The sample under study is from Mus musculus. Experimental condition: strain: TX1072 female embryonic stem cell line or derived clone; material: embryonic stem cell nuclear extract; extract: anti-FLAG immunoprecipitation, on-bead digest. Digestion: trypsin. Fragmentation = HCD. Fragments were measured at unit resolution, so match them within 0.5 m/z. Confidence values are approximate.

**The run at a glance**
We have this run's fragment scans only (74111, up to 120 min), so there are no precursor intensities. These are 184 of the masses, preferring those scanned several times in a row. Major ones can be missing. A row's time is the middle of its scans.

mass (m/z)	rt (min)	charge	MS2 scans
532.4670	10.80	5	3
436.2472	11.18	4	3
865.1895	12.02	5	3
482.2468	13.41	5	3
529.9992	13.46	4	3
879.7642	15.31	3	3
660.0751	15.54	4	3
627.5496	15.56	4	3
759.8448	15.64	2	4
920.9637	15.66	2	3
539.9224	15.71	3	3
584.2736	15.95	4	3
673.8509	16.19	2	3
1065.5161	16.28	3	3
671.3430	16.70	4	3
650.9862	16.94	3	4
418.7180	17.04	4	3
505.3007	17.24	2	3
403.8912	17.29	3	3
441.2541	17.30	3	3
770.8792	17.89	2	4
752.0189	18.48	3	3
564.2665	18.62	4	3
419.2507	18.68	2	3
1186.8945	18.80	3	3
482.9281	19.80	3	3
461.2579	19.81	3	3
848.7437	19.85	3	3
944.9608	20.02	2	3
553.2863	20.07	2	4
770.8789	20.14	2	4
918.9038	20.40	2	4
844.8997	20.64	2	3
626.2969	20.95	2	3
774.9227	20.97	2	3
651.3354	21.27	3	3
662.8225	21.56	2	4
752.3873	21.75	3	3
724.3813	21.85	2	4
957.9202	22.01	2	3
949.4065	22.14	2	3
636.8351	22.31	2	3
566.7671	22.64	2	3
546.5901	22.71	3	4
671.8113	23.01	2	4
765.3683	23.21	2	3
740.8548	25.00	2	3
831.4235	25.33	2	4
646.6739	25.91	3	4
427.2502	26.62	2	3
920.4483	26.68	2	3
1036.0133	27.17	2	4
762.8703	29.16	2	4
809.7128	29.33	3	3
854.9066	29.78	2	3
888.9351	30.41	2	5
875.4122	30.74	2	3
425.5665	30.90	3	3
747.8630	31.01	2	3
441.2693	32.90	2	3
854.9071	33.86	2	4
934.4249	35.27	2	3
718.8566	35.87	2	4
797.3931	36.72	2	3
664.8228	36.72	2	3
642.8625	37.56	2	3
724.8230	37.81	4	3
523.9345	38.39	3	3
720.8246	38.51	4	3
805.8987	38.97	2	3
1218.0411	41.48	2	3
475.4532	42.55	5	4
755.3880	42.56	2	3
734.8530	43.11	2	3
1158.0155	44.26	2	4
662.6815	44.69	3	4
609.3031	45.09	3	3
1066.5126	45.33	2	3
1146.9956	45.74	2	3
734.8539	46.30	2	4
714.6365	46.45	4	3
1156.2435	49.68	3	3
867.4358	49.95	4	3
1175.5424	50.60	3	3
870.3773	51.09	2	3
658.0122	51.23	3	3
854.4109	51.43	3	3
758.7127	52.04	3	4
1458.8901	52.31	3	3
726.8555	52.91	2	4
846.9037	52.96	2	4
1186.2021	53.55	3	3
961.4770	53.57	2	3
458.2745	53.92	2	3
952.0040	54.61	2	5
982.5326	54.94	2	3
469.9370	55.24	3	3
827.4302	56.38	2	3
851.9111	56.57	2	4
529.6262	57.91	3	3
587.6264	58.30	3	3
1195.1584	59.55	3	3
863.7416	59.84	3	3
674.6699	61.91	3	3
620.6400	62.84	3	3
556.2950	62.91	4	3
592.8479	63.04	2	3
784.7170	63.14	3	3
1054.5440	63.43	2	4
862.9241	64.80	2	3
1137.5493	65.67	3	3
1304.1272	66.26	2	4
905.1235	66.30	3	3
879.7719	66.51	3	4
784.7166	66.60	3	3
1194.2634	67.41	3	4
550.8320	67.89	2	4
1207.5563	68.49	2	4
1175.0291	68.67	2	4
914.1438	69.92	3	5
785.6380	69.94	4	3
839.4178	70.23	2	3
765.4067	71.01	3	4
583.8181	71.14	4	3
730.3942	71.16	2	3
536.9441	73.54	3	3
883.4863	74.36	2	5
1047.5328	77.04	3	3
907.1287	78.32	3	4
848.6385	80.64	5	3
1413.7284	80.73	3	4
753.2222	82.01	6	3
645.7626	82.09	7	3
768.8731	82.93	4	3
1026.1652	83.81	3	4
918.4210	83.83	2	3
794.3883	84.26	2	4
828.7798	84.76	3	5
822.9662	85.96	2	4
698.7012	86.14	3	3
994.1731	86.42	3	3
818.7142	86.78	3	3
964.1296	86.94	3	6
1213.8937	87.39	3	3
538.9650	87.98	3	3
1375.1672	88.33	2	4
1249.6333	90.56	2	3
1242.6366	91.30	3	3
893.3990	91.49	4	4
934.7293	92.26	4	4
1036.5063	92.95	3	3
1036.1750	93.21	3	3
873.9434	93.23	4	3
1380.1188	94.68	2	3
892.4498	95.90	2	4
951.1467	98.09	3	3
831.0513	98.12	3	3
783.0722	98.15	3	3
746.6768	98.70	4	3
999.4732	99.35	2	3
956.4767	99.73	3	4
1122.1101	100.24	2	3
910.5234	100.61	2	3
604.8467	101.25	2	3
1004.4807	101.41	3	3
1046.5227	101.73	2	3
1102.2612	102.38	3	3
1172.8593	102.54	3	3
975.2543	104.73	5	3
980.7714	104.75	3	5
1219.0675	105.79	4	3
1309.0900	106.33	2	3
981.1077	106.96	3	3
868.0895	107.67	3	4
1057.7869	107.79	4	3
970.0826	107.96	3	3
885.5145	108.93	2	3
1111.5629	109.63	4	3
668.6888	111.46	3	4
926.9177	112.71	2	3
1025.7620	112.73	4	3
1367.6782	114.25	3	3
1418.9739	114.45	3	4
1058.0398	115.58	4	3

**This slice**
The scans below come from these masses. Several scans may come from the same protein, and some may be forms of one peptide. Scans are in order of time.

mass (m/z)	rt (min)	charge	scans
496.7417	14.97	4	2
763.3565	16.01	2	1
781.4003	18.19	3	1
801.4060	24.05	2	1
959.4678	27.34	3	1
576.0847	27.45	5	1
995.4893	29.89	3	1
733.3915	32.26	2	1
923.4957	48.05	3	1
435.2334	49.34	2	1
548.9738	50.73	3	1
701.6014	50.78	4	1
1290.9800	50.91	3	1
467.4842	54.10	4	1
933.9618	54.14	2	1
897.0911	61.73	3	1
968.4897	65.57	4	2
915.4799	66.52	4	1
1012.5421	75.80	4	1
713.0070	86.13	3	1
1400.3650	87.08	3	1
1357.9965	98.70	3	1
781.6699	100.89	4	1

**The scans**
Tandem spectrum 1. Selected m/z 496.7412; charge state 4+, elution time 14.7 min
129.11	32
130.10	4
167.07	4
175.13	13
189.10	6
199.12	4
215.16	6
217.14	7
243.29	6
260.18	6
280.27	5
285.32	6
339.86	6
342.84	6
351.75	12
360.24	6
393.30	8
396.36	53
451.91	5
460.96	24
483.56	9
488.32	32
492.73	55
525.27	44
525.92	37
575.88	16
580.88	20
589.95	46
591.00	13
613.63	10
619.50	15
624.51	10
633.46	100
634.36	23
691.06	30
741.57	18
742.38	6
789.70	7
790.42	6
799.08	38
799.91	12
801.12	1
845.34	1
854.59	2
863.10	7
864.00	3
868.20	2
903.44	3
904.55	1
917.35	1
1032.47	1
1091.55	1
Matched peaks:
mz,ion
360.24,y6^2
741.57,y13^2
863.10,y15^2 +DQ
575.88,y15^3
619.50,y16^3 +M
260.18,b2 +KM
633.46,b11^2
129.11,y1-H2O
624.51,b11-H2O^2
613.63,b16^3 or y16-H2O^3
Rank 1: KMDQPSGRSFMQVLCEK
Confidence: 98%

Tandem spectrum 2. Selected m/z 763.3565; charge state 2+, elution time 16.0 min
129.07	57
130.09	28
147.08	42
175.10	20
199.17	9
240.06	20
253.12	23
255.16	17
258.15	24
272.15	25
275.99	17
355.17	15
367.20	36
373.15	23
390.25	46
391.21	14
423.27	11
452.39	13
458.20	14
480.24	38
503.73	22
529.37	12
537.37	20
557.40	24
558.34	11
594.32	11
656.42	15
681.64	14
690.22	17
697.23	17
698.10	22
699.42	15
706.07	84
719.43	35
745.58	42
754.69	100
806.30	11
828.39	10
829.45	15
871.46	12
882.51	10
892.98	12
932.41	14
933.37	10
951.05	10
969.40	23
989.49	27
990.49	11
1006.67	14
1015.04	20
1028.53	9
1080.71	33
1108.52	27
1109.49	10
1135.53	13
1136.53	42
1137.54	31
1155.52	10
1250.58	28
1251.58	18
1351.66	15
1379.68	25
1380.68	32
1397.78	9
Matched peaks:
mz,ion
147.08,y1 +K
390.25,y3 +NE
537.37,y4 +F
594.32,y5 +G
697.23,y6 +C
969.40,y9 +GQS
1155.52,y11 +SV
706.07,y13^2 +RV
272.15,b2 +DR
458.20,b4 +VS
557.40,b5 +V
829.45,b8 +GQS
932.41,b9 +C
989.49,b10 +G
1136.53,b11 +F
1250.58,b12 +N
1379.68,b13 +E
129.07,y1-H2O
258.15,y2-H2O
373.15,y3-NH3
255.16,b2-NH3
529.37,a5
1108.52,a11
1351.66,a13
754.69,prec-H2O^2
391.21,y3+i
558.34,b5+i
933.37,b9+i
990.49,b10+i
1137.54,b11+i
1251.58,b12+i
Rank 1: DRVSVGQSCGFNEK
Confidence: 99%

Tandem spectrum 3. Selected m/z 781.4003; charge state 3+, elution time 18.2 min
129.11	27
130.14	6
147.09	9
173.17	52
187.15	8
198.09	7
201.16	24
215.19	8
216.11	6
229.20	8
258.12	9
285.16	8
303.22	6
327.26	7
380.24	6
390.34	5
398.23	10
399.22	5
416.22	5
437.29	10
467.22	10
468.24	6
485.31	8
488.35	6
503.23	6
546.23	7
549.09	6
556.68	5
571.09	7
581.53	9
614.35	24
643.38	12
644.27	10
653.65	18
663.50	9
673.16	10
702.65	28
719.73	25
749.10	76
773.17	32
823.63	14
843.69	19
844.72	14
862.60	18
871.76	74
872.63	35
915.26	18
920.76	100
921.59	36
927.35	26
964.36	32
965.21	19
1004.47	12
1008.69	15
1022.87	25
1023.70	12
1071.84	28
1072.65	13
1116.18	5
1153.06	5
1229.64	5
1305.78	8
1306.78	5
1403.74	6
Matched peaks:
mz,ion
147.09,y1 +K
488.35,y5
1403.74,y13
702.65,y13^2
843.69,y16^2 +PGQ
920.76,y18^2 +PG
614.35,y18^3
964.36,y19^2 +S
643.38,y19^3
1071.84,y22^2 +GSA
201.16,b2 +SI
258.12,b3 +G
416.22,b5 +SA
503.23,b6 +S
129.11,y1-H2O
1305.78,y13-H3PO4
915.26,y19-H3PO4^2
1022.87,y22-H3PO4^2
327.26,b4-H2O
398.23,b5-H2O
485.31,b6-H2O
1229.64,b14-NH3
173.17,a2
653.65,y13-H3PO4^2 or y12^2
871.76,y17^2 or y18-H3PO4^2
749.10,prec-H3PO4^3
Rank 1: SIGSASPGPGQPPLSS[+79.9663]PTRGGVKK
Confidence: 60%
Other candidates: SIGSASPGPGQPPLS[+79.9663]SPTRGGVKK [20%]; SIGSASPGPGQPPLSSPT[+79.9663]RGGVKK [15%]

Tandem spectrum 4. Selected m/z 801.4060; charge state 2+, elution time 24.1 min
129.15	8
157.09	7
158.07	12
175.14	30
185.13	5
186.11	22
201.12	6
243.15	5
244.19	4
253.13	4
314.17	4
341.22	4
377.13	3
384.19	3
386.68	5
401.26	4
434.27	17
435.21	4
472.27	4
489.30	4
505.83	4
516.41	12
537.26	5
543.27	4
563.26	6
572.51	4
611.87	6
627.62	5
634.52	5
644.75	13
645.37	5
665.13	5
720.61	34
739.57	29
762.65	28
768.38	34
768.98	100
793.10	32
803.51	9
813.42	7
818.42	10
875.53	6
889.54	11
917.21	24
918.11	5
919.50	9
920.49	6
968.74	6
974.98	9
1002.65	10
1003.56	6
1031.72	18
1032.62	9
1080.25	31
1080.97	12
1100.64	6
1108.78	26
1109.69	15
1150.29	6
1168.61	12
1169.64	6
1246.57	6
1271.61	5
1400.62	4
Matched peaks:
mz,ion
175.14,y1 +R
434.27,y4 +CGV
563.26,y5 +E
634.52,y6 +A
875.53,y8 +LQ
1031.72,y9 +R
516.41,y9^2
644.75,y11^2 +QE
185.13,b2 +AL
314.17,b3 +E
1168.61,b10
158.07,y1-NH3
1400.62,y12-NH3
543.27,a5
435.21,y4+i
1032.62,y9+i
1169.64,b10+i
Rank 1: ALEQERLQAECGVR
Confidence: 99%

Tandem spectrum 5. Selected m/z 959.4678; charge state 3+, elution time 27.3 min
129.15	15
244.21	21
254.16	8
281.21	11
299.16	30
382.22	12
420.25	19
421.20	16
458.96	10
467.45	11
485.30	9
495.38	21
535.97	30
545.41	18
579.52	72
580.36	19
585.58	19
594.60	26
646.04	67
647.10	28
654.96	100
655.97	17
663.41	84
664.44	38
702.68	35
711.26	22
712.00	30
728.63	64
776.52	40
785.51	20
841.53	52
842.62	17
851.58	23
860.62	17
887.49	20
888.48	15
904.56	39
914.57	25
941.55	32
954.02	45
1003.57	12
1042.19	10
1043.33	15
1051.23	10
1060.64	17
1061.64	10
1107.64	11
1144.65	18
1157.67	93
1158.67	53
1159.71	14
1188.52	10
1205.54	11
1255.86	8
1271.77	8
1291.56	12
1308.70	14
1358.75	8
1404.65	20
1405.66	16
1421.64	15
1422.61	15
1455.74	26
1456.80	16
Matched peaks:
mz,ion
244.21,y2 +PK
495.38,y5 +GGH
663.41,y7 +PA
776.52,y8 +L
904.56,y9 +Q
1003.57,y10 +V
1060.64,y11 +G
1157.67,y12 +P
579.52,y12^2
1271.77,y13 +N
1358.75,y14 +S
1455.74,y15 +P
728.63,y15^2
1144.65,y23^2
1205.54,b11
654.96,b12^2 +C
1421.64,b13 +L
535.97,b15^3 +PS
860.62,b16^2 +N
1051.23,b20^2
1107.64,b21^2 +L
129.15,y1-H2O
420.25,y4-H2O
887.49,y9-NH3
1188.52,b11-NH3
1291.56,b12-NH3
1404.65,b13-NH3
851.58,b16-H2O^2
1042.19,b20-H2O^2
664.44,y7+i
1061.64,y11+i
1158.67,y12+i
1405.66,b13-NH3+i
1422.61,b13+i
1456.80,y15+i
Rank 1: QHEHGTNQSSVCLPSNPGVQLPAGGHPK
Confidence: 99%

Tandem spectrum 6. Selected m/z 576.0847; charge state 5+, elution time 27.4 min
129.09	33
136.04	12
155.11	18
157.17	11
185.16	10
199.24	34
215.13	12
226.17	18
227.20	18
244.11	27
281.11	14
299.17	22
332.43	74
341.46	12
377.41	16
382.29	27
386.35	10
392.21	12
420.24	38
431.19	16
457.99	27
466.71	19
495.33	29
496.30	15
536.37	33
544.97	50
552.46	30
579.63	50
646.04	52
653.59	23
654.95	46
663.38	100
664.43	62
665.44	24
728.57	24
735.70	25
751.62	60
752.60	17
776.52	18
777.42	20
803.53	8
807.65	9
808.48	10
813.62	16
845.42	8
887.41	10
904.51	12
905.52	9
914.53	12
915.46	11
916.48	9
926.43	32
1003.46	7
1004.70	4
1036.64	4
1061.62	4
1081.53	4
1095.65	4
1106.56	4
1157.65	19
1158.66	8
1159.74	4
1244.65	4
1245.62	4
Same neutral mass as scan 5, at another charge and at about the same time. Recurring here: scan 5's y5, y7, y8, y9, y10, y12, y12^2 and y15^2.
Matched peaks:
mz,ion
244.11,y2 +PK
495.33,y5 +GGH
663.38,y7 +PA
332.43,y7^2
776.52,y8 +L
904.51,y9 +Q
1003.46,y10 +V
1157.65,y12 +PG
579.63,y12^2
728.57,y15^2 +PSN
466.71,b8^2
1106.56,b10 +SS
654.95,b12^2 +VC
803.53,b15^2 +LPS
536.37,b15^3
129.09,y1-H2O
226.17,y2-H2O
420.24,y4-H2O
887.41,y9-NH3
914.53,b8-H2O
905.52,y9+i
1158.66,y12+i
Rank 1: QHEHGTNQSSVCLPSNPGVQLPAGGHPK
Confidence: 99%

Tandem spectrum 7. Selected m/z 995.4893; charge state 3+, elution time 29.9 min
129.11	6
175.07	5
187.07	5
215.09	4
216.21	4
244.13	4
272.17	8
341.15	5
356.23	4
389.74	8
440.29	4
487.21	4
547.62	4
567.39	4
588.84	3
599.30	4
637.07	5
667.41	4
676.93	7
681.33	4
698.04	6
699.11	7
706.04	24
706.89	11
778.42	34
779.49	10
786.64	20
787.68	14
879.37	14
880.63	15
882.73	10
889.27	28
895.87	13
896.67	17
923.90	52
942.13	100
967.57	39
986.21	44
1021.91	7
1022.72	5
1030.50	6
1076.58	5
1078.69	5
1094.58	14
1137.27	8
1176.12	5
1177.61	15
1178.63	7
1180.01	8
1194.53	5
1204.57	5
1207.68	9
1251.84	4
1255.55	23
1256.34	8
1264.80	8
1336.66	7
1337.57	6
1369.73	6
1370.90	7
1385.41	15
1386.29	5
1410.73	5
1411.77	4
Matched peaks:
mz,ion
175.07,y1 +R
272.17,y2 +P
681.33,y7
341.15,y7^2
778.42,y8 +P
389.74,y8^2
879.37,y9 +T
440.29,y9^2
1094.58,y11 +QS
1207.68,y12 +I
1264.80,y13 +G
895.87,y19^2
1336.66,y27^2
1385.41,y28^2 +P
923.90,y28^3
216.21,b2 +QS
1194.53,b11
889.27,b18^2
1076.58,y11-H2O
1177.61,b11-NH3
880.63,b18-H2O^2
1178.63,b11-NH3+i
Rank 1: QSPPLAGREEEPGLGDSGIQSTPGSGHAPR
Confidence: 90%

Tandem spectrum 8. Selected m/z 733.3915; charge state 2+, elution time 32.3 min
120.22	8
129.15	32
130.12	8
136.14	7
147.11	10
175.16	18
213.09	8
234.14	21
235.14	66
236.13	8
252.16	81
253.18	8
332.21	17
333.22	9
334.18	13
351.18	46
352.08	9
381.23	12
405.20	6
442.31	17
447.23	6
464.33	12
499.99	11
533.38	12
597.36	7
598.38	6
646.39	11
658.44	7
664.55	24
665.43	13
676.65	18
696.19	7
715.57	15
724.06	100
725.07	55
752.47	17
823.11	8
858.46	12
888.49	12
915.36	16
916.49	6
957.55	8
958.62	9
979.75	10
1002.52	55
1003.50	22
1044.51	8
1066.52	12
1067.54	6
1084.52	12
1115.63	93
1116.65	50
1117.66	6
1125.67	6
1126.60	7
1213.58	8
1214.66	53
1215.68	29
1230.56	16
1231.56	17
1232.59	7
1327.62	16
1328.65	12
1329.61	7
Matched peaks:
mz,ion
175.16,y1 +R
405.20,y3 +TE
533.38,y4 +Q
646.39,y5 +I
888.49,y7 +EL
1002.52,y8 +N
1115.63,y9 +L
1214.66,y10 +V
676.65,y11^2 +H
252.16,b2 +NH
351.18,b3 +V
464.33,b4 +L
234.14,b2-H2O
235.14,b2-NH3
334.18,b3-NH3
447.23,b4-NH3
1044.51,b9-NH3
724.06,prec-H2O^2
352.08,b3+i
1003.50,y8+i
1116.65,y9+i
1215.68,y10+i
Rank 1: NHVLNELIQTER
Confidence: 99%

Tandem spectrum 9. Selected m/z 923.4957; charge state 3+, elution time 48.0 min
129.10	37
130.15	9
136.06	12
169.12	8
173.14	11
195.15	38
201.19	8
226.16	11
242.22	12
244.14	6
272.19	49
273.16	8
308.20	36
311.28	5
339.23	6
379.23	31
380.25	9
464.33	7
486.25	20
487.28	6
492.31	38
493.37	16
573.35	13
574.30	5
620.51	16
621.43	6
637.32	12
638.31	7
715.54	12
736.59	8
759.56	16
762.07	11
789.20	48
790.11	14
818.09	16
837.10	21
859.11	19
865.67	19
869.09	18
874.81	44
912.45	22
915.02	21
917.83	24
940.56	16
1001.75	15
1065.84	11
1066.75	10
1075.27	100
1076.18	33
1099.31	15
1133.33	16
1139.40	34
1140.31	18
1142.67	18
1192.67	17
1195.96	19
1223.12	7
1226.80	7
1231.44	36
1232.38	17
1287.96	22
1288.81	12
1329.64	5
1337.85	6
Matched peaks:
mz,ion
486.25,y5
573.35,y6 +S
789.20,y15^2
1075.27,y21^2
1139.40,y22^2 +K
1195.96,y23^2 +L
1231.44,y24^2 +A
1287.96,y25^2 +L
859.11,y25^3
195.15,b2 +GH
308.20,b3 +L
379.23,b4 +A
492.31,b5 +L
620.51,b6 +K
1192.67,b12
762.07,b22^3
818.09,b24^3 +PA
837.10,b25^3 +G
244.14,y2-NH3
1329.64,b14-NH3
1133.33,b22-H2O^2
464.33,a5
874.81,b26^3 or y17^2
917.83,prec-H2O^3
380.25,b4+i
487.28,y5+i
493.37,b5+i
574.30,y6+i
621.43,b6+i
Rank 1: GHLALKPFGVGDGPPRPLKEESPAGLE
Confidence: 90%

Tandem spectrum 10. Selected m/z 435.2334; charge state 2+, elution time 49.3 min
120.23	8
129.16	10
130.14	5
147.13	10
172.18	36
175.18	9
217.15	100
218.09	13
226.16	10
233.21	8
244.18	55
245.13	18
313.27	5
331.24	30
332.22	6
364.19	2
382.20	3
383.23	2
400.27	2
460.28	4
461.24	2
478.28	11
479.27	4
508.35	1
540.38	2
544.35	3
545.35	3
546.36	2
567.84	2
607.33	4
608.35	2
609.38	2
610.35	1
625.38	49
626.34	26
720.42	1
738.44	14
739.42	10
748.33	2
Matched peaks:
mz,ion
147.13,y1 +K
244.18,y2 +P
331.24,y3 +S
478.28,y4 +F
625.38,y5 +F
738.44,y6 +I
245.13,b2 +MI
626.34,b5 +FFS
129.16,y1-H2O
226.16,y2-H2O
460.28,y4-H2O
607.33,y5-H2O
720.42,y6-H2O
217.15,a2
364.19,a3
120.23,F immonium
479.27,y4+i
Rank 1: MIFFSPK
Confidence: 99%

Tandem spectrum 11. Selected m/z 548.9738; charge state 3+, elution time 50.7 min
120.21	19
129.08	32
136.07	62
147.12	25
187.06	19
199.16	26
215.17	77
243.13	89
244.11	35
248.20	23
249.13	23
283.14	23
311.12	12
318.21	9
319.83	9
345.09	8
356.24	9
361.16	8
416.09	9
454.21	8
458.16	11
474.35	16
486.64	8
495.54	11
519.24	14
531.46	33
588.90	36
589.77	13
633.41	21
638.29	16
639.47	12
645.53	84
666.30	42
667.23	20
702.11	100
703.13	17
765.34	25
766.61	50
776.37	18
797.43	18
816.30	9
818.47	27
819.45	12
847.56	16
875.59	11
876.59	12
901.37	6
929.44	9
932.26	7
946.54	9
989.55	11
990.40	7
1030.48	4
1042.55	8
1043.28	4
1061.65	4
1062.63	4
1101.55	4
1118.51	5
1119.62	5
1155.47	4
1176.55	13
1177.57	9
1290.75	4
Matched peaks:
mz,ion
147.12,y1 +K
248.20,y2 +T
361.16,y3 +L
474.35,y4 +L
818.47,y7 +SQE
946.54,y8 +K
1061.65,y9 +D
531.46,y9^2
1176.55,y10 +D
588.90,y10^2
645.53,y11^2 +L
702.11,y12^2 +I
766.61,y13^2 +E
243.13,b2 +LE
356.24,b3 +I
458.16,b8^2
1042.55,b9 +Q
129.08,y1-H2O
215.17,a2
819.45,y7+i
1177.57,y10+i
Rank 1: LEILDDKSQELLTK
Confidence: 99%

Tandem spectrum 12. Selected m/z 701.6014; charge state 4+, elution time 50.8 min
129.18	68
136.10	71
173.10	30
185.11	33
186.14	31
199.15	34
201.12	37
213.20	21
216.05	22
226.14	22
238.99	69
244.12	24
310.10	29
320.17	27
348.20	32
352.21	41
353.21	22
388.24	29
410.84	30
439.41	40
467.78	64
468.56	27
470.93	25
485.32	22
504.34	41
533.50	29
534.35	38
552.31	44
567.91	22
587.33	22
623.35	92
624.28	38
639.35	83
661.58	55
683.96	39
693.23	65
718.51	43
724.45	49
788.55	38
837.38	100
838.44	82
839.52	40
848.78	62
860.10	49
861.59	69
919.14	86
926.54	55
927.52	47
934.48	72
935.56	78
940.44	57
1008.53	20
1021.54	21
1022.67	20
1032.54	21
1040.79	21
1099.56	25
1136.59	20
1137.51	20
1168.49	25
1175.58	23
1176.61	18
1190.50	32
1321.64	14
Matched peaks:
mz,ion
310.10,y2 +YK
639.35,y5 +PTM
320.17,y5^2
837.38,y7 +PT
934.48,y8 +P
467.78,y8^2
1021.54,y9 +S
1136.59,y10 +D
1321.64,y12 +GK
661.58,y12^2
861.59,y16^2
919.14,y17^2 +D
1040.79,y19^2 +NE
238.99,b2 +TH
352.21,b3 +L
552.31,b5 +SL
623.35,b6 +A
724.45,b7 +T
935.56,b18^2
1032.54,b20^2 +PP
788.55,b23^3 +TPT
129.18,y1-H2O
534.35,b5-H2O
136.10,Y immonium
624.28,b6+i
Rank 1: THLSLATNEDSSLLGKDSPPTPTMYK
Confidence: 99%

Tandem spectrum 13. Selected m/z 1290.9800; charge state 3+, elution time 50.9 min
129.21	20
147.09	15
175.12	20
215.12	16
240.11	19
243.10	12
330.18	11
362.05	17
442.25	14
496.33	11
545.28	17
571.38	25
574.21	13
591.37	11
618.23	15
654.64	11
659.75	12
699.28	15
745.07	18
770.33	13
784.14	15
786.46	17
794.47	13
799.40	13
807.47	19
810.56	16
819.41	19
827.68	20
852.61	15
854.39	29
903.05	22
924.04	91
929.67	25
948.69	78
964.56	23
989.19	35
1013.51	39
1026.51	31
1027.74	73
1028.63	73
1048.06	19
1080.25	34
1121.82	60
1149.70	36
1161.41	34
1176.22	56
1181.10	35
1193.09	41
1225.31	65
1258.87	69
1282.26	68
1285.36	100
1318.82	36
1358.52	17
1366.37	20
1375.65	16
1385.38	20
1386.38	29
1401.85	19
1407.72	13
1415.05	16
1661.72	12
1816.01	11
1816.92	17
Matched peaks:
mz,ion
147.09,y1 +K
362.05,y3 +SQ
745.07,y13^2
794.47,y14^2 +V
1366.37,y25^2
1401.85,y26^2 +A
243.10,b2 +LE
330.18,b3 +S
571.38,b5 +LQ
699.28,b6 +Q
827.68,b7 +Q
948.69,b17^2
1048.06,b19^2 +AQ
786.46,y7-NH3
215.12,a2
799.40,a7
129.21,y1-H2O or y2-H2O^2
Rank 1: LESLQQQLQAANDARDNAQTSVTQAQQEKAELSQK as its M+1 isotope
Confidence: 85%

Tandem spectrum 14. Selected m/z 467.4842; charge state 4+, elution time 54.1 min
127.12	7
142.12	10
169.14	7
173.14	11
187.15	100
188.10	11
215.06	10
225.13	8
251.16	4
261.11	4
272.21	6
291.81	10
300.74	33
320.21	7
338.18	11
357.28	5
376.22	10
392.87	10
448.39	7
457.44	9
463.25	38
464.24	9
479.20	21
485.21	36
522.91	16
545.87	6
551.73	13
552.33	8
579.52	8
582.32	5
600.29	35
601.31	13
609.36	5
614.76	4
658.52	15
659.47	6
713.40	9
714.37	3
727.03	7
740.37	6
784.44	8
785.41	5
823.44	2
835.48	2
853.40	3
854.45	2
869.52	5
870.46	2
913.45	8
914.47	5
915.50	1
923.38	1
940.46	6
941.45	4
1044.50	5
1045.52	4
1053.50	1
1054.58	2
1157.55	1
Matched peaks:
mz,ion
376.22,y4
463.25,y5 +S
600.29,y6 +H
300.74,y6^2
713.40,y7 +I
357.28,y7^2
784.44,y8 +A
392.87,y8^2
913.45,y9 +E
457.44,y9^2
1044.50,y10 +M
1157.55,y11 +L
579.52,y11^2
614.76,y12^2 +A
658.52,y13^2 +S
727.03,y14^2 +H
485.21,y14^3
551.73,y16^3 +SL
215.06,b2 +DV
552.33,b5 +SLH
320.21,b6^2 +S
823.44,b8 +AL
272.21,y3-NH3
582.32,y6-H2O
448.39,y9-H2O^2
187.15,a2
522.91,y10^2 or y15^3
464.24,y5+i
601.31,y6+i
714.37,y7+i
914.47,y9+i
1045.52,y10+i
Rank 1: DVSLHSALMEAIHSSGGR
Confidence: 99%

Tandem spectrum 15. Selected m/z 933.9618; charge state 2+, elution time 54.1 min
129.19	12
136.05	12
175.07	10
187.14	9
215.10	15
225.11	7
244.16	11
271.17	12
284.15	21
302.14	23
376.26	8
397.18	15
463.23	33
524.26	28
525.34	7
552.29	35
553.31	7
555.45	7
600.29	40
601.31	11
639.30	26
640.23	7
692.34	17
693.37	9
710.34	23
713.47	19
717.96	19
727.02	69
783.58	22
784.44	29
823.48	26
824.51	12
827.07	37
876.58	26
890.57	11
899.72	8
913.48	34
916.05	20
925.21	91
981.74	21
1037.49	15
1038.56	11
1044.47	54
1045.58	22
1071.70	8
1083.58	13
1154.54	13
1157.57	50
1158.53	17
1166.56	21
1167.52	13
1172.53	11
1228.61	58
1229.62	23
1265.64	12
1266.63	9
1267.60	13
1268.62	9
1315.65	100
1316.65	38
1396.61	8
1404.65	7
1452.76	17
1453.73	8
Same neutral mass as scan 14, at another charge and at about the same time. Recurring here: scan 14's y5, y6, y7, y8, y9, y10, y11 and y14^2.
Matched peaks:
mz,ion
175.07,y1 +R
376.26,y4 +SGG
463.23,y5 +S
600.29,y6 +H
713.47,y7 +I
784.44,y8 +A
913.48,y9 +E
1044.47,y10 +M
1157.57,y11 +L
1228.61,y12 +A
1315.65,y13 +S
1452.76,y14 +H
727.02,y14^2
783.58,y15^2 +L
827.07,y16^2 +S
876.58,y17^2 +V
215.10,b2 +DV
302.14,b3 +S
552.29,b5 +LH
639.30,b6 +S
710.34,b7 +A
823.48,b8 +L
1083.58,b10 +ME
1154.54,b11 +A
1267.60,b12 +I
1404.65,b13 +H
271.17,y3-H2O
717.96,y14-H2O^2
284.15,b3-H2O
397.18,b4-H2O
692.34,b7-H2O
187.14,a2
524.26,a5
925.21,prec-H2O^2
553.31,b5+i
601.31,y6+i
640.23,b6+i
693.37,b7-H2O+i
824.51,b8+i
1045.58,y10+i
1158.53,y11+i
1229.62,y12+i
1268.62,b12+i
1316.65,y13+i
1453.73,y14+i
Rank 1: DVSLHSALMEAIHSSGGR
Confidence: 99%

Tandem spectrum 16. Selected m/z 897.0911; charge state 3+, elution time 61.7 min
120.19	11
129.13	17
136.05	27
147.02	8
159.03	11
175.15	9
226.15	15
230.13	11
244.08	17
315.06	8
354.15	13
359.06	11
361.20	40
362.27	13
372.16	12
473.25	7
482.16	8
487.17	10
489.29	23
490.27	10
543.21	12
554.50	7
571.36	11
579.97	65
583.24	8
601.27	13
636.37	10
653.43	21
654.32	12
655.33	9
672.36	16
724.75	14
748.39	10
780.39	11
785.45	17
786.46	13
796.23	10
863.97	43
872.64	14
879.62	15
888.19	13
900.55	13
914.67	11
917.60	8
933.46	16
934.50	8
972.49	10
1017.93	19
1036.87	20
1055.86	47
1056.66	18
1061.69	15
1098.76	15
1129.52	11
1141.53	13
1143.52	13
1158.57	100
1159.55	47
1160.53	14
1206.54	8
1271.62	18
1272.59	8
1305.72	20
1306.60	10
Matched peaks:
mz,ion
147.02,y1 +K
933.46,y8
1061.69,y9 +Q
1158.57,y10 +P
579.97,y10^2
1305.72,y11 +F
653.43,y11^2
230.13,b2 +TQ
473.25,b4 +QD
601.27,b5 +Q
672.36,b6 +A
785.45,b7 +L
900.55,b8 +D
1143.52,b10 +QD
1271.62,b11 +Q
636.37,b11^2
129.13,y1-H2O
583.24,b5-H2O
120.19,F immonium
934.50,y8+i
1159.55,y10+i
1272.59,b11+i
1306.60,y11+i
Rank 1: TQQDQALDQDQLFPQQQNAELCK
Confidence: 99%

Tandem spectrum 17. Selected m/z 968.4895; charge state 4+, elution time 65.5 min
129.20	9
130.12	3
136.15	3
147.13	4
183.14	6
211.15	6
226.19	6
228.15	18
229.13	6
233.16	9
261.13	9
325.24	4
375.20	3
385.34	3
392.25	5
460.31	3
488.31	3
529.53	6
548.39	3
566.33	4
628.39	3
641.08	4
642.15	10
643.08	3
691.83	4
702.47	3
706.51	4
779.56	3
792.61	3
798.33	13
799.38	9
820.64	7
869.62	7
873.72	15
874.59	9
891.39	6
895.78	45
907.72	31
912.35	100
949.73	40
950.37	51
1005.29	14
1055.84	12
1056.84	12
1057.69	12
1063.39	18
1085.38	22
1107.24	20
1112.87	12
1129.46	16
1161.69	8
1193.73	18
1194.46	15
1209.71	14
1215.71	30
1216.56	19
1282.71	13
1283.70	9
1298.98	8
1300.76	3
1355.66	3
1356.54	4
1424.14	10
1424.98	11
Matched peaks:
mz,ion
147.13,y1 +K
702.47,y6
529.53,y9^2 +PEE
1282.71,y11 +PK
642.15,y11^2
1005.29,y17^2
1055.84,y18^2 +T
779.56,y20^3 +IL
1298.98,y22^2 +EM
1424.14,y24^2 +HI
949.73,y24^3
1215.71,y31^3
228.15,b2 +IN
325.24,b3 +P
488.31,b4 +Y
706.51,b6 +MS
129.20,y1-H2O
385.34,y3-H2O
211.15,b2-NH3
460.31,a4
136.15,Y immonium
1283.70,y11+i
Rank 1: INPYMSSPC[+31.9898]HIEMILTEKEQIVPKPEEEVAQKK
Confidence: 60%
Other candidates: INPYMSSPCHIEM[+31.9898]ILTEKEQIVPKPEEEVAQKK [15%]; INPYM[+31.9898]SSPCHIEMILTEKEQIVPKPEEEVAQKK [5%]

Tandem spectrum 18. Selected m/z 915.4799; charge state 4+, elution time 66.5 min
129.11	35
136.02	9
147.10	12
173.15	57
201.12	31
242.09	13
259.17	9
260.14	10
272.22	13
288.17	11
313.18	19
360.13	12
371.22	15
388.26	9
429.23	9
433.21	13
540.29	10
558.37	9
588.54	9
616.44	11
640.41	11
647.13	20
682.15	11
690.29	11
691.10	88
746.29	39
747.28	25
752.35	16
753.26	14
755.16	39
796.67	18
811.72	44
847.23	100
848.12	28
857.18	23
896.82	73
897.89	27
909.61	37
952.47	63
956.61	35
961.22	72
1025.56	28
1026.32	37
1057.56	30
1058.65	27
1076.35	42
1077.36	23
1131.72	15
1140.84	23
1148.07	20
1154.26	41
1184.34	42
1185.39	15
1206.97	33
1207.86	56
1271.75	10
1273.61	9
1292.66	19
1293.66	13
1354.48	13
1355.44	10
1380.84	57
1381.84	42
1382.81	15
Matched peaks:
mz,ion
147.10,y1 +K
388.26,y3 +QL
616.44,y5 +EV
956.61,y8 +PKD
1057.56,y9 +T
1380.84,y12 +PLL
691.10,y12^2
811.72,y14^2 +LQ
847.23,y15^2 +A
896.82,y16^2 +V
961.22,y17^2 +E
1025.56,y18^2 +E
1140.84,y20^2 +ET
1184.34,y21^2 +S
1354.48,y25^2
201.12,b2 +SI
288.17,b3 +S
313.18,b6^2 +YSS
952.47,b9 +QKA
1292.66,b13
647.13,b13^2
690.29,b14^2 +S
129.11,y1-H2O
242.09,y2-H2O
371.22,y3-NH3
433.21,b4-H2O
173.15,a2
260.14,y2 or a3
755.16,y13^2 or b15^2
1076.35,y19^2 or b21^2
136.02,Y immonium
1293.66,b13+i
1381.84,y12+i
Rank 1: SISYSSQKAPSGVSETEEVALQPLLTPKDEVQLK
Confidence: 99%

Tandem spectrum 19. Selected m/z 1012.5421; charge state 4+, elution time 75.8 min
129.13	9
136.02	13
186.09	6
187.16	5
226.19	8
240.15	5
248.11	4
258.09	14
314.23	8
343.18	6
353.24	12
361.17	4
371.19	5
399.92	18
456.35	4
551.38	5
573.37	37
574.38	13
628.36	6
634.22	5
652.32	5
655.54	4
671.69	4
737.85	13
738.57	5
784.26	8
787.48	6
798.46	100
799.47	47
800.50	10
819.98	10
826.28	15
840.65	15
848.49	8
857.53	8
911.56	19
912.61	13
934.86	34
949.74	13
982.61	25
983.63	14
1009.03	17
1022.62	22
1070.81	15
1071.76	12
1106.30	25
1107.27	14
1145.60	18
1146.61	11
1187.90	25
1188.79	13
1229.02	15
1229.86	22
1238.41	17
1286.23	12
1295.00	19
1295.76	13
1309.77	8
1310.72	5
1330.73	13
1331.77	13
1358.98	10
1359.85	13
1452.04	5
Matched peaks:
mz,ion
248.11,y2 +TK
361.17,y3 +L
573.37,y5 +PD
798.46,y7 +PQ
399.92,y7^2
911.56,y8 +I
456.35,y8^2
982.61,y9 +A
1145.60,y10 +Y
1330.73,y12 +GQ
258.09,b3 +GVT
371.19,b4 +I
787.48,b7 +PYR
784.26,b15^2
840.65,b16^2 +I
949.74,b18^2 +FA
1070.81,b21^2 +GGQ
1106.30,b22^2 +A
737.85,b22^3
1187.90,b23^2 +Y
1238.41,b24^2 +T
1358.98,b26^2 +IQ
1022.62,b29^3 +GQY
240.15,b3-H2O
353.24,b4-H2O
129.13,a2 or y1-H2O
136.02,Y immonium
574.38,y5+i
799.47,y7+i
912.61,y8+i
983.63,y9+i
1146.61,y10+i
1331.77,y12+i
Rank 1: GVTIPYRPKPSSSPVIFAGGQAYTIQGQYAIPQPDLTK as its M+1 isotope
Confidence: 90%

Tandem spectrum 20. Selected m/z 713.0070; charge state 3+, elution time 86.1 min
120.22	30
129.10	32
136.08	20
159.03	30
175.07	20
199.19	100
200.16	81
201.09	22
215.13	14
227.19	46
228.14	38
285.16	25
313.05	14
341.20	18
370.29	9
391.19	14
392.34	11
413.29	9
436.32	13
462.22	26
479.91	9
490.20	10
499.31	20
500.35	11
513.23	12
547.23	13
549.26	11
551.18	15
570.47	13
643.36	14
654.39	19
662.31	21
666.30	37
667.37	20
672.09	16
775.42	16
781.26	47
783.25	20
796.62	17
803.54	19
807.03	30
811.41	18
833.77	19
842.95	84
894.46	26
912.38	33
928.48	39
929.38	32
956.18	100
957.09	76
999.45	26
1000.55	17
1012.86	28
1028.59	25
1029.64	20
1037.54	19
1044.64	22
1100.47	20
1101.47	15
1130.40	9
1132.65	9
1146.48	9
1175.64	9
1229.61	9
Matched peaks:
mz,ion
462.22,y3 +WEK
666.30,y5 +GF
781.26,y6 +D
391.19,y6^2
928.48,y7 +F
999.45,y8 +A
1100.47,y9 +T
1229.61,y10 +E
807.03,y13^2 +HDM
956.18,y16^2 +AQV
227.19,b2 +LL
662.31,b6
1037.54,b9 +DME
129.10,y1-H2O
199.19,a2
159.03,W immonium
667.37,y5+i
1000.55,y8+i
1101.47,y9+i
Rank 1: LLAQVHDMETAFDGFWEK
Confidence: 99%

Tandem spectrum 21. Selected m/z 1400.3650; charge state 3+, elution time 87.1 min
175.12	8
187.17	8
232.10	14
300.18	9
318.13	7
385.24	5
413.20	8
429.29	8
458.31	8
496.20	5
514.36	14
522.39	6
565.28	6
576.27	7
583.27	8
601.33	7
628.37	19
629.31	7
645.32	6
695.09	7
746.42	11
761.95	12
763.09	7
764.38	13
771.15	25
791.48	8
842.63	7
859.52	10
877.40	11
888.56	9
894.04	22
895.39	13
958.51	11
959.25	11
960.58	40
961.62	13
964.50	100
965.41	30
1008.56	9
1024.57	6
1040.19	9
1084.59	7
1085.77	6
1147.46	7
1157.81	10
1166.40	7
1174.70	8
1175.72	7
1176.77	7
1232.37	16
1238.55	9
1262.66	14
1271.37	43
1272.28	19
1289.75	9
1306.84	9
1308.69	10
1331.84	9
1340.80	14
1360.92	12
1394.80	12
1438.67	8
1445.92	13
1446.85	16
Matched peaks:
mz,ion
429.29,y4
576.27,y5 +F
960.58,y9
1174.70,y11 +TL
1289.75,y12 +D
645.32,y12^2
888.56,y17^2
1040.19,y20^2 +STD
1360.92,y26^2
318.13,b3 +EST
895.39,b8
1008.56,b9 +I
300.18,b3-H2O
413.20,b4-H2O
514.36,b5-H2O
601.33,b6-H2O
764.38,b7-H2O
877.40,b8-H2O
1446.85,b27-H2O^2
1232.37,y24^2 or b23-H2O^2
961.62,y9+i
1175.72,y11+i
Rank 1: ESTLTSYIILQTEEKPSSLSTDGQDADDTLPSSIFGPKK
Confidence: 90%

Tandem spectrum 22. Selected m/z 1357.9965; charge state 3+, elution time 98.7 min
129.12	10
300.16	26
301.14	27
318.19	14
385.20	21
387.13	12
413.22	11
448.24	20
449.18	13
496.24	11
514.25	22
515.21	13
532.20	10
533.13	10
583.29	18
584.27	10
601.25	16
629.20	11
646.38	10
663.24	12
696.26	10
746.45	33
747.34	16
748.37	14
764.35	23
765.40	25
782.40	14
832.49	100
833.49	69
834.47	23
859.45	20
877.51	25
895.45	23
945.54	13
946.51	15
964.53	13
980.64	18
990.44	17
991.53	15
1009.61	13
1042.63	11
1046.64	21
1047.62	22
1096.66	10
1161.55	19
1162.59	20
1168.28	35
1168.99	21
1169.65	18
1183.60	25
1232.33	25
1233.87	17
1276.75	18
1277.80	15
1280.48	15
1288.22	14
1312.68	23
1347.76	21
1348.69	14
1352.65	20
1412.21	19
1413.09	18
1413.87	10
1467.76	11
Matched peaks:
mz,ion
301.14,y3 +GPK
448.24,y4 +F
832.49,y8
945.54,y9 +L
1046.64,y10 +T
1161.55,y11 +D
1276.75,y12 +D
1347.76,y13 +A
1168.28,y23^2
318.19,b3 +EST
532.20,b5 +LT
782.40,b7 +SY
895.45,b8 +I
129.12,y1-H2O
300.16,b3-H2O
413.22,b4-H2O
514.25,b5-H2O
601.25,b6-H2O
764.35,b7-H2O
877.51,b8-H2O
990.44,b9-H2O
1232.33,y24^2 or b23-H2O^2
833.49,y8+i
1277.80,y12+i
1348.69,y13+i
Rank 1: ESTLTSYIILQTEEKPSSLSTDGQDADDTLPSSIFGPK as its M+1 isotope
Confidence: 35%
Other candidates: ESTLTSYIILQTEEKPSSLSTDGQ[+0.9840]DADDTLPSSIFGPK [30%]; ESTLTSYIILQ[+0.9840]TEEKPSSLSTDGQDADDTLPSSIFGPK [10%]

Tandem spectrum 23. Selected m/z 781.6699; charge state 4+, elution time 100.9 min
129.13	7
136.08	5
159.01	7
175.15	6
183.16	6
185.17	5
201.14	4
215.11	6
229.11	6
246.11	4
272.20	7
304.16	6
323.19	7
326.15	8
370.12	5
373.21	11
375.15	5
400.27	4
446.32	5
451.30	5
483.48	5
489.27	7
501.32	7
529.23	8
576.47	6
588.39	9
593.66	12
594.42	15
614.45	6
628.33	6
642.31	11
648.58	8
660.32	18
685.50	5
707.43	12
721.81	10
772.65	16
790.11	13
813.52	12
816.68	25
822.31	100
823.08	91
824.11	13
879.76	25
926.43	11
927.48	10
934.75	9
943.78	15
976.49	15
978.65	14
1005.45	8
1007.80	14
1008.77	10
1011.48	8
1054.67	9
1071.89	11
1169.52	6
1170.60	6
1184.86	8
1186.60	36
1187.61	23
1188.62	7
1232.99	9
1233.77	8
Matched peaks:
mz,ion
175.15,y1 +R
272.20,y2 +P
373.21,y3 +T
501.32,y4 +K
614.45,y5 +L
685.50,y6 +A
813.52,y7 +Q
926.43,y8 +L
1054.67,y9 +Q
648.58,y11^2 +LQ
772.65,y13^2 +TF
879.76,y15^2 +LT
943.78,y16^2 +Q
1007.80,y17^2 +Q
1071.89,y18^2 +Q
790.11,y20^3 +PQ
1232.99,y21^2 +P
822.31,y21^3
446.32,b5
660.32,b7 +LT
934.75,y16-H2O^2
642.31,b7-H2O
246.11,a3
Rank 1: AAMGDLTPPQQQQLTTFLQQLQALKTPR
Confidence: 99%

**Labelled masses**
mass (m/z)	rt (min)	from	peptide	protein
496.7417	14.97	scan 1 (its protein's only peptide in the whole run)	KMDQPSGRSFMQVLCEK	Tbcel (rests on one peptide)
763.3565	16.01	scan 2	DRVSVGQSCGFNEK	Cobl
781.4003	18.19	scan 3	SIGSASPGPGQPPLSS[+79.9663]PTRGGVKK (site uncertain)	Zdhhc5
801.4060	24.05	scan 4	ALEQERLQAECGVR	Dapk3
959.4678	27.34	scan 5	QHEHGTNQSSVCLPSNPGVQLPAGGHPK	Cobl
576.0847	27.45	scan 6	QHEHGTNQSSVCLPSNPGVQLPAGGHPK	Cobl
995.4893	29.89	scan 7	QSPPLAGREEEPGLGDSGIQSTPGSGHAPR	Zdhhc5
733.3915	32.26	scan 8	NHVLNELIQTER	Mcf2
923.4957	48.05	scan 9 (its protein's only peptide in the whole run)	GHLALKPFGVGDGPPRPLKEESPAGLE	Znf48 (rests on one peptide)
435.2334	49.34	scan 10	MIFFSPK	Mcf2
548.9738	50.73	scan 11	LEILDDKSQELLTK	Mcf2
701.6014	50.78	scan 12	THLSLATNEDSSLLGKDSPPTPTMYK	Zdhhc5
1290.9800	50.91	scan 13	LESLQQQLQAANDARDNAQTSVTQAQQEKAELSQK as its M+1 isotope	Numa1
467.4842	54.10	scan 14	DVSLHSALMEAIHSSGGR	Cobl
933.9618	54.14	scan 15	DVSLHSALMEAIHSSGGR	Cobl
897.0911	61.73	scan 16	TQQDQALDQDQLFPQQQNAELCK	Mcf2
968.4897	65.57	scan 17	INPYMSSPC[+31.9898]HIEMILTEKEQIVPKPEEEVAQKK (uncertain)	Rpl17, if the peptide is right
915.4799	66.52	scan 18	SISYSSQKAPSGVSETEEVALQPLLTPKDEVQLK	Zdhhc5
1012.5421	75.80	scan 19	GVTIPYRPKPSSSPVIFAGGQAYTIQGQYAIPQPDLTK as its M+1 isotope	-
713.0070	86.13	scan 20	LLAQVHDMETAFDGFWEK	Mcf2
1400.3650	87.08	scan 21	ESTLTSYIILQTEEKPSSLSTDGQDADDTLPSSIFGPKK	Cobl
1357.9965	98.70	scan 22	ESTLTSYIILQTEEKPSSLSTDGQDADDTLPSSIFGPK as its M+1 isotope (only a guess)	Cobl, if the peptide is right
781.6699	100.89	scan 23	AAMGDLTPPQQQQLTTFLQQLQALKTPR	Gigyf1

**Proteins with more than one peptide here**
- Scans 2, 5, 6, 14, 15 and 21: 4 peptides of Protein cordon-bleu (Cobl, Q5NBX1). These scans cover residues 1000-1027, 1061-1074, 1131-1169 and 1182-1199 of its 1337 residues. Scan 22 may belong here too.
- Scans 3, 7, 12 and 18: 4 peptides of Palmitoyltransferase ZDHHC5 (Zdhhc5, Q8VDZ4). These scans cover residues 328-353, 553-582, 634-667 and 679-702 of its 715 residues.
- Scans 8, 10, 11, 16 and 20: 5 peptides of Mcf.2 transforming sequence (Mcf2, Q8BLE2). These scans cover residues 295-312, 364-377, 550-556, 599-610 and 921-943 of its 1031 residues.